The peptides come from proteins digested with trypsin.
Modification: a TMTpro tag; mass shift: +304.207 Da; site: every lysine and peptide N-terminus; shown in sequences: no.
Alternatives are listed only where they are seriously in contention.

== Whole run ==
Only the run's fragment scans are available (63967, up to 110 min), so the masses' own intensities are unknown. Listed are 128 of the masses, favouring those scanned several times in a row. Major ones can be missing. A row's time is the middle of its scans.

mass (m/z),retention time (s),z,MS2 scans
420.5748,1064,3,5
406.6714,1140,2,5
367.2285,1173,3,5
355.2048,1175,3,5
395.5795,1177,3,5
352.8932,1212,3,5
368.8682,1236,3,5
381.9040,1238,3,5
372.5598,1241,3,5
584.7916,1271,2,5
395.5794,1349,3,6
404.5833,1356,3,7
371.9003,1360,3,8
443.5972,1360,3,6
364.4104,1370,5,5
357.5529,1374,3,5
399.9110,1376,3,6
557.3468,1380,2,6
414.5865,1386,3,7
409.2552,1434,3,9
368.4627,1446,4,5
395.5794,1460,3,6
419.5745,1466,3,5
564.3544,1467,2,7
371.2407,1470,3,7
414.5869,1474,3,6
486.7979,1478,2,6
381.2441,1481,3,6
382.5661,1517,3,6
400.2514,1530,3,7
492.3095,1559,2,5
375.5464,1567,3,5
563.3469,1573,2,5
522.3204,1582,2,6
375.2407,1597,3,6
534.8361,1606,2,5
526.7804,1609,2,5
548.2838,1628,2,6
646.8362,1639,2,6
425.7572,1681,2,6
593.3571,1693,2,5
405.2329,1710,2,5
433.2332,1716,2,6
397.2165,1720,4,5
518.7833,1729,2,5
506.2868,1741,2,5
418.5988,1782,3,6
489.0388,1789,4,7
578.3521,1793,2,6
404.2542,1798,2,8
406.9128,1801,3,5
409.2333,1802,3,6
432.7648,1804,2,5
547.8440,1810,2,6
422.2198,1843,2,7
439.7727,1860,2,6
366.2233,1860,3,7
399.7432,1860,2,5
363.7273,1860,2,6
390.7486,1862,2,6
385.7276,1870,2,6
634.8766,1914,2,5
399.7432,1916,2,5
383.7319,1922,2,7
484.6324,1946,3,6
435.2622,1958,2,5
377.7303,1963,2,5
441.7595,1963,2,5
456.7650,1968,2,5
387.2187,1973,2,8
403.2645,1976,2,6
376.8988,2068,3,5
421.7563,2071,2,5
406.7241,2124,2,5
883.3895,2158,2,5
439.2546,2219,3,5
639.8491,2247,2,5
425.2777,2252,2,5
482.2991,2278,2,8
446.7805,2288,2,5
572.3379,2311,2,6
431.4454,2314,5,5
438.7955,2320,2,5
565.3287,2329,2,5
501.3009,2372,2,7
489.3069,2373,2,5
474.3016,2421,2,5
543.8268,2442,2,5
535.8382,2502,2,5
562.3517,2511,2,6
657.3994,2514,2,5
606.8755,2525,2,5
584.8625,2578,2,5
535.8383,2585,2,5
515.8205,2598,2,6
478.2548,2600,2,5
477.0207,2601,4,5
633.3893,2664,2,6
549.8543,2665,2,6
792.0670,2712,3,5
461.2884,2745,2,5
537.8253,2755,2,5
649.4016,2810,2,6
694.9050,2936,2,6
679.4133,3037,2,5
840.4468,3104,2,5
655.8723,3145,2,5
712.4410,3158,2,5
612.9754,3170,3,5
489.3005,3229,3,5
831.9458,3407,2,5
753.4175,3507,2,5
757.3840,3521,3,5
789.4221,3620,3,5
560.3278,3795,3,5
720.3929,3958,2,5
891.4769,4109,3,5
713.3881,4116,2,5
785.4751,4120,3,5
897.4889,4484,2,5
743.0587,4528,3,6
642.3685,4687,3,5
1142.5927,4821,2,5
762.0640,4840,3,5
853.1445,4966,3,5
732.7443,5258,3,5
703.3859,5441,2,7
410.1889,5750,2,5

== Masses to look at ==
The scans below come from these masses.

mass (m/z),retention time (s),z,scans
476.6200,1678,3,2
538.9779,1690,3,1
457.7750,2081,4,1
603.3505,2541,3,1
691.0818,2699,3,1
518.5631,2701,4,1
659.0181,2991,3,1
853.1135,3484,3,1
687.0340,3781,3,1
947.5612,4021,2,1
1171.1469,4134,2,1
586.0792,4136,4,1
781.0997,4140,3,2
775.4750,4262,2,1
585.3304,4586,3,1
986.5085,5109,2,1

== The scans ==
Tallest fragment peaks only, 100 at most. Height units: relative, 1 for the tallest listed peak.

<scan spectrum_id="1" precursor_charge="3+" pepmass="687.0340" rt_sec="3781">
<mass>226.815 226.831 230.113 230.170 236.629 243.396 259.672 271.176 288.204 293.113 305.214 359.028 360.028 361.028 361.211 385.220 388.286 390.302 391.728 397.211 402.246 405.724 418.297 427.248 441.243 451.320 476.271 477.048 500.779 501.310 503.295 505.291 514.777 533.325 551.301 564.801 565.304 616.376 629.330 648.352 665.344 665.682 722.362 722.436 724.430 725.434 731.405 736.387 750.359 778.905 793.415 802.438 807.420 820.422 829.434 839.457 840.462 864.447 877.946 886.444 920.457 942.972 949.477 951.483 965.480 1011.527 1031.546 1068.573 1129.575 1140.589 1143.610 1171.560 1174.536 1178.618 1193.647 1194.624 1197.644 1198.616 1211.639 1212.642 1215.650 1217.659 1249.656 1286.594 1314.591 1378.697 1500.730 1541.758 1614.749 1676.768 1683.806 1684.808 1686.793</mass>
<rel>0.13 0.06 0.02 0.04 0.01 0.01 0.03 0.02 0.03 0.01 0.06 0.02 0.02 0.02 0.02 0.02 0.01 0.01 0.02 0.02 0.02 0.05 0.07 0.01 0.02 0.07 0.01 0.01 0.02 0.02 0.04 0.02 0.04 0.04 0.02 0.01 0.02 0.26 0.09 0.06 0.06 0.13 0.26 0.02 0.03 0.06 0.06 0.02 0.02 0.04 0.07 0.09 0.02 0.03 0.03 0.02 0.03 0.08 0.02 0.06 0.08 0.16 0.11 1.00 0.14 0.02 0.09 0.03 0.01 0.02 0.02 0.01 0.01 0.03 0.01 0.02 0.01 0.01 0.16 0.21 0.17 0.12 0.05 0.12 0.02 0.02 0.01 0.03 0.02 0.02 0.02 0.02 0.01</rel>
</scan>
Top candidate: GRYQ(+0.98)AFTQADLTNLR (prob. 0.98)
Assignments: y2 288.204, y3 402.246, y4 503.295, y5 616.376, y6 731.405, y7 802.438, y9 1031.546, y10 1178.618, y11 1249.656, y12 1378.697, y13 1541.758, b2 2+ 259.672, b4 2+ 405.724, b5 2+ 441.243, b6 2+ 514.777, b7 2+ 565.304, b8 2+ 629.330, b10 2+ 722.362, b11 2+ 778.905, b12 2+ 829.434, b13 2+ 886.444, y2-NH3 271.176, y3-NH3 385.220, b2-NH3 501.310, b4-NH3 793.415, b4-NH3 2+ 397.211, b5-NH3 864.447, b6-NH3 1011.527, b12-H2O 2+ 820.422, b13-NH3 2+ 877.946, tag ion 305.214

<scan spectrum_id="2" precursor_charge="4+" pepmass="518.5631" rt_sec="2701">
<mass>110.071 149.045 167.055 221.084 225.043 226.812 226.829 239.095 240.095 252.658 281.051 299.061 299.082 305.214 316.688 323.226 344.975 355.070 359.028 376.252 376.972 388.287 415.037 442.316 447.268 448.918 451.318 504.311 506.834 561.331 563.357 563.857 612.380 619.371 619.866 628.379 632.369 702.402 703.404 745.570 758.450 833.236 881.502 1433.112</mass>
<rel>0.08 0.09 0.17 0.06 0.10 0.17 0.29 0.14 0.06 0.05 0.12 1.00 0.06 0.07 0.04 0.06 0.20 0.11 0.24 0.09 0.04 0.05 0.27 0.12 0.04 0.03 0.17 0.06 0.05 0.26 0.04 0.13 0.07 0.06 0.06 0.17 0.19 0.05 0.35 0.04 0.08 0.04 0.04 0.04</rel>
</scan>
Top candidate: AQGAALENEKK (prob. 0.70) / AQGAAIENEKK (prob. 0.30)
The I/L forms fit the peaks equally well.
Assignments for the leading candidate: y1 451.318, y2 2+ 442.316, y3 2+ 506.834, y4 2+ 563.857, y5 2+ 628.379, b1 376.252, b2 504.311, b3 561.331, b4 632.369, b5 703.404, y5-H2O 2+ 619.371, y5-NH3 2+ 619.866, tag ion 305.214

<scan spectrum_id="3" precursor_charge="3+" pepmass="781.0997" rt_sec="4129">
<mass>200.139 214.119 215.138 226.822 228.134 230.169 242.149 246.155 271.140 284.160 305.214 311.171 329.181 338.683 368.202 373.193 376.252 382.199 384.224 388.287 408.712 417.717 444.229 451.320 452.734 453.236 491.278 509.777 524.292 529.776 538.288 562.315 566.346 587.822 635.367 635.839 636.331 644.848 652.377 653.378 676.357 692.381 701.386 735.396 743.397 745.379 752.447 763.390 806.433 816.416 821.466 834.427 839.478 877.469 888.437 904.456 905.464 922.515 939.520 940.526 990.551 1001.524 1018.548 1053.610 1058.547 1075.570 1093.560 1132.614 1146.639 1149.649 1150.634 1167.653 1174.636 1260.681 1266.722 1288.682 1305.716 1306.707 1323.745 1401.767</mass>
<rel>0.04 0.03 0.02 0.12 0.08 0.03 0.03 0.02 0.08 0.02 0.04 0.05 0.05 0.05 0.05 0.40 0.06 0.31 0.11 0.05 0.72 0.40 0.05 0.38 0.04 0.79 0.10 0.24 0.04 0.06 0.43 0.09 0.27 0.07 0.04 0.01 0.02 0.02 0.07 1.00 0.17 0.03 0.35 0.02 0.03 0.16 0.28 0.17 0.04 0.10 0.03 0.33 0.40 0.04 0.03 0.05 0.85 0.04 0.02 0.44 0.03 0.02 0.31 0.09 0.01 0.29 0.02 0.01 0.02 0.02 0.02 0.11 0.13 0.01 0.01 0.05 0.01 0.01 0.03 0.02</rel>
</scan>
Top candidate: ADANSAALGVNLTSVSDK (prob. 0.99)
Assignments: y1 451.320, y2 566.346, y3 653.378, y4 752.447, y5 839.478, y6 940.526, y7 1053.610, y8 1167.653, y9 1266.722, y10 1323.745, b1 376.252, b2 491.278, b3 562.315, b4 676.357, b5 763.390, b6 834.427, b7 905.464, b8 1018.548, b9 1075.570, b10 1174.636, b11 1288.682, b12 1401.767, y3-H2O 635.367, y5-H2O 821.466, y6-H2O 922.515, y8-H2O 1149.649, y8-NH3 1150.634, y10-NH3 1306.707, b5-H2O 745.379, b6-H2O 816.416, b7-NH3 888.437, b8-NH3 1001.524, b9-NH3 1058.547, a5 735.396, a6 806.433, a7 877.469, a8 990.551, a10 1146.639, a11 1260.681, int(NL-CO) 200.139, int(VN) 214.119, int(LT) 215.138, int(NL) 228.134, int(ALG) 242.149, int(GVN) 271.140, int(NLT-H2O) 311.171, int(NLT) 329.181, int(LGVN) 384.224, tag ion 305.214

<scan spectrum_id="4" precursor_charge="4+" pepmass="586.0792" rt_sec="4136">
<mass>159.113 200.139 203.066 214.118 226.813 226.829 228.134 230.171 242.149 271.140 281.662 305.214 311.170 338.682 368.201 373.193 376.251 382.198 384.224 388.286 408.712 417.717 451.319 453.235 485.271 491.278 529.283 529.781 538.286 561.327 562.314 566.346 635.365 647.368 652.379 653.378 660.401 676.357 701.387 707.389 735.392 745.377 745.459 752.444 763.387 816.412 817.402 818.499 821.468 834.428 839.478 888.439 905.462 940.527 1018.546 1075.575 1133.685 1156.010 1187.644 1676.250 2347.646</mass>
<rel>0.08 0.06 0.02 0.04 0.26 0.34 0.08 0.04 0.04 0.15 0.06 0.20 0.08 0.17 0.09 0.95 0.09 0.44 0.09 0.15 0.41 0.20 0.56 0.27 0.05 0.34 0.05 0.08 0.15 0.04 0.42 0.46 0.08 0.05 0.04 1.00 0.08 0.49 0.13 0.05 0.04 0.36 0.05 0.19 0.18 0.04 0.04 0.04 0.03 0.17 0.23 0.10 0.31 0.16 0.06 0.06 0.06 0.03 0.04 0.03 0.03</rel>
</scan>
Same neutral mass as scan 3, at another charge and at about the same time. The peaks in common include scan 3's b8, b9, y1, y2, y3, y4, y5 and y6.
Top candidate: ADANSAALGVNLTSVSDK (prob. 0.99)
Assignments: y1 451.319, y2 566.346, y3 653.378, y4 752.444, y5 839.478, y6 940.527, b1 376.251, b2 491.278, b3 562.314, b4 676.357, b5 763.387, b6 834.428, b7 905.462, b8 1018.546, b9 1075.575, y3-H2O 635.365, y5-H2O 821.468, b5-H2O 745.377, b6-H2O 816.412, b6-NH3 817.402, b7-NH3 888.439, a5 735.392, int(NL-CO) 200.139, int(SD) 203.066, int(VN) 214.118, int(NL) 228.134, int(ALG) 242.149, int(GVN) 271.140, int(LGVN) 384.224, tag ion 305.214

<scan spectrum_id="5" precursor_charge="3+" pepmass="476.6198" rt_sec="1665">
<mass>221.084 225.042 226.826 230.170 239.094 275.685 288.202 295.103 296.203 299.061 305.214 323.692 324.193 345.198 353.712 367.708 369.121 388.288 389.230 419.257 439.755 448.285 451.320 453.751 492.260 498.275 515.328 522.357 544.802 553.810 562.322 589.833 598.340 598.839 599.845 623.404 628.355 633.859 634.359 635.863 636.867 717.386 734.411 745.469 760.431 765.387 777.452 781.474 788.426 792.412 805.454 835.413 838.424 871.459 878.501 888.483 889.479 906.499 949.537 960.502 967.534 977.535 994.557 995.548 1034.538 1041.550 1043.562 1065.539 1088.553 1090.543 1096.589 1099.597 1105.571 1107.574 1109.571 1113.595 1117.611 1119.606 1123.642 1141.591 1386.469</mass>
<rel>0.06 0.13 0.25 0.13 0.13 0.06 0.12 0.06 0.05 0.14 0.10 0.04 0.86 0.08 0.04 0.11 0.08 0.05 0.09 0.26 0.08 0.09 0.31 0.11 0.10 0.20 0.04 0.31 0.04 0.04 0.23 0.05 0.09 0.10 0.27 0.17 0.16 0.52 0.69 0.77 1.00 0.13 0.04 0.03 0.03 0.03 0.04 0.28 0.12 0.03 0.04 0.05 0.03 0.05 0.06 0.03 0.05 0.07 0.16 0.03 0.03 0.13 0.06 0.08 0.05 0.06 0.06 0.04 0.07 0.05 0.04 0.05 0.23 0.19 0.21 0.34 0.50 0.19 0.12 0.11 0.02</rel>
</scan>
Top candidate: RADSATAK (prob. 0.99)
Assignments: y1 451.320, y2 522.357, y3 623.404, y5 781.474, y7 967.534, b3 2+ 324.193, b4 734.411, b4 2+ 367.708, b5 805.454, b6 906.499, b6 2+ 453.751, b7 977.535, b2-NH3 515.328, b4-NH3 717.386, b5-NH3 788.426, b6-H2O 888.483, b7-NH3 960.502, a5 777.452, a6 878.501, a7 949.537, tag ion 305.214

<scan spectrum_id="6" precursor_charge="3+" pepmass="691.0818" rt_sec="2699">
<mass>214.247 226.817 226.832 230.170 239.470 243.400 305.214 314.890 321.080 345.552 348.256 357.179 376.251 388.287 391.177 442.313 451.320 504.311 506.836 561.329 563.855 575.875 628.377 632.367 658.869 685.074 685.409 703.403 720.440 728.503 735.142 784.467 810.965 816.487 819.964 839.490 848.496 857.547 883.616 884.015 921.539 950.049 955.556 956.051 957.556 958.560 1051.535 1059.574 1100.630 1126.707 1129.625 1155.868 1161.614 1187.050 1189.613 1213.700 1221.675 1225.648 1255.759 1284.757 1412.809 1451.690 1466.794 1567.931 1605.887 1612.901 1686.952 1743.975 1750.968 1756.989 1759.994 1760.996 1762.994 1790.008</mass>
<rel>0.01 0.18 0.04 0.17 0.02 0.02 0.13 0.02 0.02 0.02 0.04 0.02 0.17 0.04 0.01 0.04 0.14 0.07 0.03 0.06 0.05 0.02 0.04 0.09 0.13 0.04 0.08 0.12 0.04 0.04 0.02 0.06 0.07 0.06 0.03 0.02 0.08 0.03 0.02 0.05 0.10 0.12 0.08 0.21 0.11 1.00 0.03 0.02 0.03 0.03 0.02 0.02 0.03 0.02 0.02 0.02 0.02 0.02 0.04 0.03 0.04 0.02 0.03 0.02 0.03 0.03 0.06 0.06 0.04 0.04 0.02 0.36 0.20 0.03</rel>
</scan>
Top candidate: AQGAALENEKK (prob. 0.70) / AQGAAIENEKK (prob. 0.30)
The I/L forms fit the peaks equally well.
Assignments for the leading candidate: y1 451.320, y2 883.616, y2 2+ 442.313, y3 2+ 506.836, y4 1126.707, y4 2+ 563.855, y5 1255.759, y5 2+ 628.377, y7 2+ 720.440, y9 1567.931, y9 2+ 784.467, y10 2+ 848.496, b1 376.251, b2 504.311, b3 561.329, b4 632.367, b5 703.403, b6 816.487, b8 1059.574, b10 2+ 810.965, y10-H2O 2+ 839.490, a1 348.256, parent-H2O 3+ 685.074, parent-NH3 3+ 685.409, int(LEN) 357.179, tag ion 305.214

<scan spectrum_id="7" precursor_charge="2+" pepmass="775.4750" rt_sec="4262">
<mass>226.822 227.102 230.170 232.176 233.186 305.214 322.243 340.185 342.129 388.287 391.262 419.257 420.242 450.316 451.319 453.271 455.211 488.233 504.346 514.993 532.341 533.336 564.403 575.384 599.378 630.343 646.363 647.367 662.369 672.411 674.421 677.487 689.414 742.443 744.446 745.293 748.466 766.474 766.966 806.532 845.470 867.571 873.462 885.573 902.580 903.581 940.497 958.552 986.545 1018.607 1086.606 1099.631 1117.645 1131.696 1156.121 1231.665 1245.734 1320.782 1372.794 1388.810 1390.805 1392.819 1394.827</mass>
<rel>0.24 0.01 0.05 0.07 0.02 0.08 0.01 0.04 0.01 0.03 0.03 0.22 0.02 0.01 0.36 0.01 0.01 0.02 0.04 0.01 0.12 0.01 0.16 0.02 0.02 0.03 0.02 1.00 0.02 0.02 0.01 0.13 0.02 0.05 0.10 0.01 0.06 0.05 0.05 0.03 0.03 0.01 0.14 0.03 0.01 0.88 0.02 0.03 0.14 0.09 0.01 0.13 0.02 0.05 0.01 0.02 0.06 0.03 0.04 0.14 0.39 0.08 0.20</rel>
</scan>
Top candidate: NLDPELLK (prob. 0.99)
Assignments: y1 451.319, y2 564.403, y3 677.487, y4 806.532, y5 903.581, y6 1018.607, y7 1131.696, b1 419.257, b2 532.341, b3 647.367, b5 873.462, b6 986.545, b7 1099.631, y5-H2O 885.573, b3-NH3 630.343, a1 391.262, a2 504.346, a5 845.470, a6 958.552, parent-H2O 2+ 766.474, parent-NH3 2+ 766.966, int(PE) 227.102, int(PEL) 340.185, int(DPE) 342.129, int(PELL) 453.271, int(LDPE) 455.211, tag ion 305.214

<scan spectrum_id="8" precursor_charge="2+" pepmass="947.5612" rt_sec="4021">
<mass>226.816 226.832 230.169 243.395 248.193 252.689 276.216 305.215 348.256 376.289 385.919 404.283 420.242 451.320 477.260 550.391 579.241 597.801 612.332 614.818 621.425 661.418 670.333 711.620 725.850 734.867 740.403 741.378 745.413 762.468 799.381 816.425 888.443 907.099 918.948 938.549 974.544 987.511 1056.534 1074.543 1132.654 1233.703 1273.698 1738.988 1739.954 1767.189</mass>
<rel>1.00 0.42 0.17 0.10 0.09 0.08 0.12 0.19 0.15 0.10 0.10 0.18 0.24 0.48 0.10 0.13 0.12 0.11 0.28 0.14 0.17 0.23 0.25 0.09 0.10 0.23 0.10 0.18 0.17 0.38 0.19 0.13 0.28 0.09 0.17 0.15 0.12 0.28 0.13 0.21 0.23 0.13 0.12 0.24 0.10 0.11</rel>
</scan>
Top candidate: VGTVTPN(+0.98)VAEAVK (prob. 0.95)
Assignments: y1 451.320, y2 550.391, y3 621.425, y8 1132.654, y9 1233.703, b1 404.283, b4 661.418, b5 762.468, b7 974.544, b10 1273.698, a1 376.289, parent-H2O 2+ 938.549, tag ion 305.215

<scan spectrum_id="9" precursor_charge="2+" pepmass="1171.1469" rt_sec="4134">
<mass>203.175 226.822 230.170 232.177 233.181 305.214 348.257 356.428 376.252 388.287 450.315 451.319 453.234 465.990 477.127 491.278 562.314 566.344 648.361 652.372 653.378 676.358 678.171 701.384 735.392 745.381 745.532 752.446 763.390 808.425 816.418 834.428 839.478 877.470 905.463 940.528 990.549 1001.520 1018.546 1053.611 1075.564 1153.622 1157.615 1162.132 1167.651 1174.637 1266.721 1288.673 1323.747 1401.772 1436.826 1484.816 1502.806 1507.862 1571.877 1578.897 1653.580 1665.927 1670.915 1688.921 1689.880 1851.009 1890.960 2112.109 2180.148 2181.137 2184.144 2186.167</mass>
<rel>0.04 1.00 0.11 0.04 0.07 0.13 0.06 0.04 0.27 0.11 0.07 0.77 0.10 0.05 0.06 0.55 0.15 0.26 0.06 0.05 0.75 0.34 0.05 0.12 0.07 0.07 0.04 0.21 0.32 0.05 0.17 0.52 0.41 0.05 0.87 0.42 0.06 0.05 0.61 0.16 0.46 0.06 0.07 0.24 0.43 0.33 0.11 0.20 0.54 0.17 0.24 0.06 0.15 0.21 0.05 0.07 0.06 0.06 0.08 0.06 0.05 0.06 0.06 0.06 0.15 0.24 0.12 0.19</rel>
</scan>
Same neutral mass as scan 3, at another charge and at about the same time. The peaks in common include scan 3's y3, y4, y5, y6, y7, y8, y9 and y10.
Top candidate: ADANSAALGVNLTSVSDK (prob. 0.99)
Assignments: y1 451.319, y2 566.344, y3 653.378, y4 752.446, y5 839.478, y6 940.528, y7 1053.611, y8 1167.651, y9 1266.721, y10 1323.747, y11 1436.826, y12 1507.862, y13 1578.897, y14 1665.927, y16 1851.009, b1 376.252, b2 491.278, b3 562.314, b4 676.358, b5 763.390, b6 834.428, b7 905.463, b8 1018.546, b9 1075.564, b10 1174.637, b11 1288.673, b12 1401.772, b13 1502.806, b15 1688.921, b17 1890.960, b5-H2O 745.381, b6-H2O 816.418, b8-NH3 1001.520, b10-NH3 1157.615, b15-H2O 1670.915, a1 348.257, a4 648.361, a5 735.392, a7 877.470, a8 990.549, parent-H2O 2+ 1162.132, tag ion 305.214

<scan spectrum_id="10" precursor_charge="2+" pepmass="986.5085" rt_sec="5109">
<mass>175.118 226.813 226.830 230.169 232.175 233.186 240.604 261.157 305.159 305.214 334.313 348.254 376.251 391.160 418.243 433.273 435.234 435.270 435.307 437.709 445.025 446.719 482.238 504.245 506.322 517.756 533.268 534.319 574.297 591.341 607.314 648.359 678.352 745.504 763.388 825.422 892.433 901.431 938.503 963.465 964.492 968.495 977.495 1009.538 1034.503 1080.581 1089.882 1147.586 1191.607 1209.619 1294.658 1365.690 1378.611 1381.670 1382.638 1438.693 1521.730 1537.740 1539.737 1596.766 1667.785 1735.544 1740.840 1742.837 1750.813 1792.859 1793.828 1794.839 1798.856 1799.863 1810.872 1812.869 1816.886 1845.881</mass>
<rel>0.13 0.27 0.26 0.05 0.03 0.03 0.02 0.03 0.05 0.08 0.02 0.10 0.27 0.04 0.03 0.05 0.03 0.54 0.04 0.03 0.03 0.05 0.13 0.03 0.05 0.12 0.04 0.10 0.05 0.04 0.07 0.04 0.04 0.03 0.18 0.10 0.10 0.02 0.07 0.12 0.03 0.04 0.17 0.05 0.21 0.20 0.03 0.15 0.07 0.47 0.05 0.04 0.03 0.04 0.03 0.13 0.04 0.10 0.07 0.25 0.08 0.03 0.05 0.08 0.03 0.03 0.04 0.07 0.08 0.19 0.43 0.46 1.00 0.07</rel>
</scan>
Top candidate: AGTGGDEAALFAGDLFR (prob. 0.99)
Assignments: y1 175.118, y3 435.270, y5 607.314, y6 678.352, y7 825.422, y8 938.503, y9 1009.538, y10 1080.581, y11 1209.619, y13 1381.670, y14 1438.693, y15 1539.737, y16 1596.766, b1 376.251, b2 433.273, b3 534.319, b4 591.341, b5 648.359, b6 763.388, b7 892.433, b8 963.465, b9 1034.503, b10 1147.586, b11 1294.658, b12 1365.690, b14 1537.740, y2-NH3 305.159, y3-NH3 418.243, y4-NH3 533.268, y11-H2O 1191.607, y15-H2O 1521.730, a1 348.254, a3 506.322, parent-H2O 2+ 977.495, int(LF) 261.157, int(FAGD) 391.160, tag ion 305.214

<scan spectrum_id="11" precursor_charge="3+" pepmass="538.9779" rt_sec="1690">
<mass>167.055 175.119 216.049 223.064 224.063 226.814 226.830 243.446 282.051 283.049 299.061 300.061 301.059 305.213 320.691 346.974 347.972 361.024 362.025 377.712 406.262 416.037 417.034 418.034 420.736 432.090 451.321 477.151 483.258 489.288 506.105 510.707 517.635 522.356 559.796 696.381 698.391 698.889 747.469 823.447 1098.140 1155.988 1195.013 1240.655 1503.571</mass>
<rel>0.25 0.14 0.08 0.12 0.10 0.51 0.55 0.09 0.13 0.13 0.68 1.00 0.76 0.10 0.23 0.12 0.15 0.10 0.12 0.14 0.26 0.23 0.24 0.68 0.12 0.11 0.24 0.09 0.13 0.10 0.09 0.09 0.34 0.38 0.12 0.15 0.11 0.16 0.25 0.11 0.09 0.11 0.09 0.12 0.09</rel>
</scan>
Top candidate: TPHNNPQAK (prob. 0.99)
Assignments: y1 451.321, y2 522.356, y4 747.469, b1 406.262, b3 2+ 320.691, b4 2+ 377.712, b6 2+ 483.258, tag ion 305.213

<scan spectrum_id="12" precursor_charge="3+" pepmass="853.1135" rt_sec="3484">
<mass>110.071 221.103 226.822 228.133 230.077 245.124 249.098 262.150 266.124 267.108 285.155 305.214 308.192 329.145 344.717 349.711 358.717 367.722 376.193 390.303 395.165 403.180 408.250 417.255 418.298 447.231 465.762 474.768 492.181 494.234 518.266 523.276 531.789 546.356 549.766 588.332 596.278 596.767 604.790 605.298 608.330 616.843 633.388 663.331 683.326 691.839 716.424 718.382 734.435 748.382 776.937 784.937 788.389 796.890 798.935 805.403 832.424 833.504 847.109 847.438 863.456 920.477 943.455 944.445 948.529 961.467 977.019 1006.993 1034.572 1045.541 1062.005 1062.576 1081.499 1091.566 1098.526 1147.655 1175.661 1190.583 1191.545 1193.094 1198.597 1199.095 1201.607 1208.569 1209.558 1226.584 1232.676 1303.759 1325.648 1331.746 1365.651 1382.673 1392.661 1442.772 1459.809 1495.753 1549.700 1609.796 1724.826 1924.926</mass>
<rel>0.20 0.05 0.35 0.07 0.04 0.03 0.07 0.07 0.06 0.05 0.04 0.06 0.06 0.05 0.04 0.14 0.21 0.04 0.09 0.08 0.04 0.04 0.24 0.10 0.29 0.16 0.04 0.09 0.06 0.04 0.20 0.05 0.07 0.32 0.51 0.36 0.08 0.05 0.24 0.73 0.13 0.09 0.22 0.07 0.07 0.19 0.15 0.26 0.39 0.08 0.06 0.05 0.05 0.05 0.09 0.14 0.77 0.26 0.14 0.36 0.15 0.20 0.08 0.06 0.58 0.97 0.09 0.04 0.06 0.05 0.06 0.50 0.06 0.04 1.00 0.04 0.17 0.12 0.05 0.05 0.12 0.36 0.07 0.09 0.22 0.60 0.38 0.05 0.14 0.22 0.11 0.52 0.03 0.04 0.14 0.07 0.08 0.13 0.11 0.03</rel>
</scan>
Top candidate: LQSTVDNLGVQHENISAANSR (prob. 0.99)
Assignments: y2 262.150, y3 376.193, y4 447.231, y5 518.266, y6 605.298, y7 718.382, y8 832.424, y9 961.467, y10 1098.526, y10 2+ 549.766, y11 1226.584, y12 1325.648, y12 2+ 663.331, y13 1382.673, y13 2+ 691.839, y14 1495.753, y14 2+ 748.382, y15 1609.796, y15 2+ 805.403, y16 1724.826, y18 1924.926, b1 418.298, b2 546.356, b3 633.388, b4 734.435, b5 833.504, b6 948.529, b7 1062.576, b8 1175.661, b9 1232.676, b10 1331.746, b11 1459.809, b12 2+ 798.935, b13 2+ 863.456, b14 2+ 920.477, b15 2+ 977.019, b18 2+ 1091.566, y2-NH3 245.124, y9-H2O 943.455, y9-NH3 944.445, y10-NH3 1081.499, y11-H2O 1208.569, y11-NH3 1209.558, y11-H2O 2+ 604.790, y13-NH3 1365.651, y13-NH3 2+ 683.326, y15-NH3 2+ 796.890, y20-NH3 2+ 1062.005, b4-H2O 716.424, b7-NH3 1045.541, b11-NH3 1442.772, a1 390.303, a7 1034.572, a8 1147.655, a10 1303.759, parent-H2O 3+ 847.109, parent-NH3 3+ 847.438, int(NL) 228.133, int(DN) 230.077, int(HE-H2O) 249.098, int(QH) 266.124, int(HE) 267.108, int(NLG) 285.155, int(VDN) 329.145, int(QHE) 395.165, int(STVD) 403.180, int(VQHE) 494.234, imm H 110.071, tag ion 305.214

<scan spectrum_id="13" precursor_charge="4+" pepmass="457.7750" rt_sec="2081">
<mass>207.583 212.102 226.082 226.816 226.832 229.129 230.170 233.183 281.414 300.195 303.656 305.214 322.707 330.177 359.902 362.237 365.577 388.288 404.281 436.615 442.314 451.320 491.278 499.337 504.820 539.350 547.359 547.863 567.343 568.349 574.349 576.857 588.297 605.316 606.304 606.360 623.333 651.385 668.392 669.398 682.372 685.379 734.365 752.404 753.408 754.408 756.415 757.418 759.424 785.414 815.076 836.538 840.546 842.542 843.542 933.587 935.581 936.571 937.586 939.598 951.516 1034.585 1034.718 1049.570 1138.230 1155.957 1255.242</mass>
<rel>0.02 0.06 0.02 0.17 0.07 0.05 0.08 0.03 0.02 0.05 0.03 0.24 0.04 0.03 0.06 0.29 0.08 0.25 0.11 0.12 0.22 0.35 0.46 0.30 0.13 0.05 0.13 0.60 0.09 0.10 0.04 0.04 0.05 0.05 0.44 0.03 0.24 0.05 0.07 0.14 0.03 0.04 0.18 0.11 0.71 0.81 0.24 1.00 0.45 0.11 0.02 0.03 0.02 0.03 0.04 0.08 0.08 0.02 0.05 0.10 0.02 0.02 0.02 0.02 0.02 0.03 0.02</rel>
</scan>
Top candidate: GEDQPNKK (prob. 0.99)
Assignments: y1 451.320, y2 2+ 442.314, y3 2+ 499.337, y4 2+ 547.863, y4 3+ 365.577, b1 362.237, b2 491.278, b3 606.304, b4 734.365, y4-NH3 2+ 539.350, b3-H2O 588.297, tag ion 305.214

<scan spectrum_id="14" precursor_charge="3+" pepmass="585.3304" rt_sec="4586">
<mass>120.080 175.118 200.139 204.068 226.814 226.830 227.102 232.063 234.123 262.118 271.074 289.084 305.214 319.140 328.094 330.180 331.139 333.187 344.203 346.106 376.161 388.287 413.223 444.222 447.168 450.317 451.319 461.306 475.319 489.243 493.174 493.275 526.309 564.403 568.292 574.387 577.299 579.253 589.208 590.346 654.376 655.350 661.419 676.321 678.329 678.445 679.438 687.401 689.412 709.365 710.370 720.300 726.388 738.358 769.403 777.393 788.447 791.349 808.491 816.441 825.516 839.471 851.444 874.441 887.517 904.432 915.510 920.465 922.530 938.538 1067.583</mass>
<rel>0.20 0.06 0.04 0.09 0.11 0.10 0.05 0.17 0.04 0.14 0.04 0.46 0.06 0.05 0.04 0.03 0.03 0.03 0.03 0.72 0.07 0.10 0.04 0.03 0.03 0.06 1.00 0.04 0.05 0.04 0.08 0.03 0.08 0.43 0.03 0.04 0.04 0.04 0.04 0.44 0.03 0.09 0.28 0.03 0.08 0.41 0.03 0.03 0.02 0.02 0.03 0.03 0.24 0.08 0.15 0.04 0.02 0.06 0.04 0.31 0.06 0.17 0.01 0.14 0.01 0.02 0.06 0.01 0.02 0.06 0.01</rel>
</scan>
Top candidate: GLDPEVIAEITHR (prob. 0.99)
Assignments: y1 175.118, y3 413.223, y4 526.309, y5 655.350, y6 726.388, y7 839.471, y8 938.538, y9 1067.583, b2 475.319, b3 590.346, b4 687.401, b5 816.441, b6 915.510, y6-NH3 709.365, a5 788.447, a6 887.517, tag ion 305.214

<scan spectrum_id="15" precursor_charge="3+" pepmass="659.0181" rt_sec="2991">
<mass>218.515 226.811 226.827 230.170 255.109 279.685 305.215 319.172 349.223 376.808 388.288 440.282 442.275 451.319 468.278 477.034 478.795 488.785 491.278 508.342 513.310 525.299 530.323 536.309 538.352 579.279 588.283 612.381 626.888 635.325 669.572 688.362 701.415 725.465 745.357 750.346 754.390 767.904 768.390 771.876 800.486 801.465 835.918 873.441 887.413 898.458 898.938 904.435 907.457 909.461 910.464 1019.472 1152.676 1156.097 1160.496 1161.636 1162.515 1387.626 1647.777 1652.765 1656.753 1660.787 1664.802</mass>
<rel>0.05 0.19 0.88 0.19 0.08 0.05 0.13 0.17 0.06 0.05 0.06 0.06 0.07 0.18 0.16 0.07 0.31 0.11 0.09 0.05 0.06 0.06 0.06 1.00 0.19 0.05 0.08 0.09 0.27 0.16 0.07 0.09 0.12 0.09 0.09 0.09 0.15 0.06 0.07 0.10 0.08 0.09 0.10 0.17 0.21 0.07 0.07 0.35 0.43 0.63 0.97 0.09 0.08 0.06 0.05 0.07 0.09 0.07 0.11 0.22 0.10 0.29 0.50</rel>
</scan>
Top candidate: YGYTDDRVYSK (prob. 0.99)
Assignments: y1 451.319, y2 538.352, y3 701.415, y4 800.486, y5 2+ 478.795, y6 2+ 536.309, y10 2+ 754.390, b1 468.278, b2 525.299, b3 688.362, b5 904.435, b6 1019.472, b7 2+ 588.283, b7-H2O 2+ 579.279, a1 440.282, tag ion 305.215

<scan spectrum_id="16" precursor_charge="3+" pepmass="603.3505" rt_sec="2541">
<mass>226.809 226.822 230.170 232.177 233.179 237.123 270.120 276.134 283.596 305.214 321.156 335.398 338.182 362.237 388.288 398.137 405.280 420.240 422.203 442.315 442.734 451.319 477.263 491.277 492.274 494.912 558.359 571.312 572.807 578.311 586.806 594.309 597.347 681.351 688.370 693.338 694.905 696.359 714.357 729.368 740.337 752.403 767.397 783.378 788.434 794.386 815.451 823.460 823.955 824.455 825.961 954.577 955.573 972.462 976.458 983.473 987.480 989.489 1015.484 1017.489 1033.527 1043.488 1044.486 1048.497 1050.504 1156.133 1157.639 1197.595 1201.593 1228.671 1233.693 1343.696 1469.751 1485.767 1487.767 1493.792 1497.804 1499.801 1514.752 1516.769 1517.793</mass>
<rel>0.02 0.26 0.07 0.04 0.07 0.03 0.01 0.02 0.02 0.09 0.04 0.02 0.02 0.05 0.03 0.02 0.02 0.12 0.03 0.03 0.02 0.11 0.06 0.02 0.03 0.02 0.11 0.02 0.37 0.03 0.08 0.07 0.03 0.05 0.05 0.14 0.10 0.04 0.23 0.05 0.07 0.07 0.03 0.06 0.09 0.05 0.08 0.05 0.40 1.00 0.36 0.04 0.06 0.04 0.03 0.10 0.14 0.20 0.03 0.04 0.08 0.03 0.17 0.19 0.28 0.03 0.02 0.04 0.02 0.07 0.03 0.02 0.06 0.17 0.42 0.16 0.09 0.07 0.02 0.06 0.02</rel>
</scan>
Top candidate: DASDTMKK (prob. 0.90)
Assignments: y1 451.319, y2 2+ 442.315, y4 2+ 558.359, y7 2+ 694.905, b1 420.240, b2 491.277, b3 578.311, b4 693.338, b5 794.386, parent-H2O 3+ 597.347, tag ion 305.214

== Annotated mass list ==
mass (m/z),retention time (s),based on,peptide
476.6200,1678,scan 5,RADSATAK
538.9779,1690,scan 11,TPHNNPQAK
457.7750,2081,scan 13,GEDQPNKK
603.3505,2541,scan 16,DASDTMKK
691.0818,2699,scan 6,AQGAALENEKK (I or L uncertain)
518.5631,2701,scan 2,AQGAALENEKK (I or L uncertain)
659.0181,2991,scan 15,YGYTDDRVYSK
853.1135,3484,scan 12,LQSTVDNLGVQHENISAANSR
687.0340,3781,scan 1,GRYQ(+0.98)AFTQADLTNLR
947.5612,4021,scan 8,VGTVTPN(+0.98)VAEAVK
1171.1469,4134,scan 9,ADANSAALGVNLTSVSDK
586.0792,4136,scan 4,ADANSAALGVNLTSVSDK
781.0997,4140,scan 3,ADANSAALGVNLTSVSDK
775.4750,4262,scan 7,NLDPELLK
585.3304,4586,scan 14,GLDPEVIAEITHR
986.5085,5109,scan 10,AGTGGDEAALFAGDLFR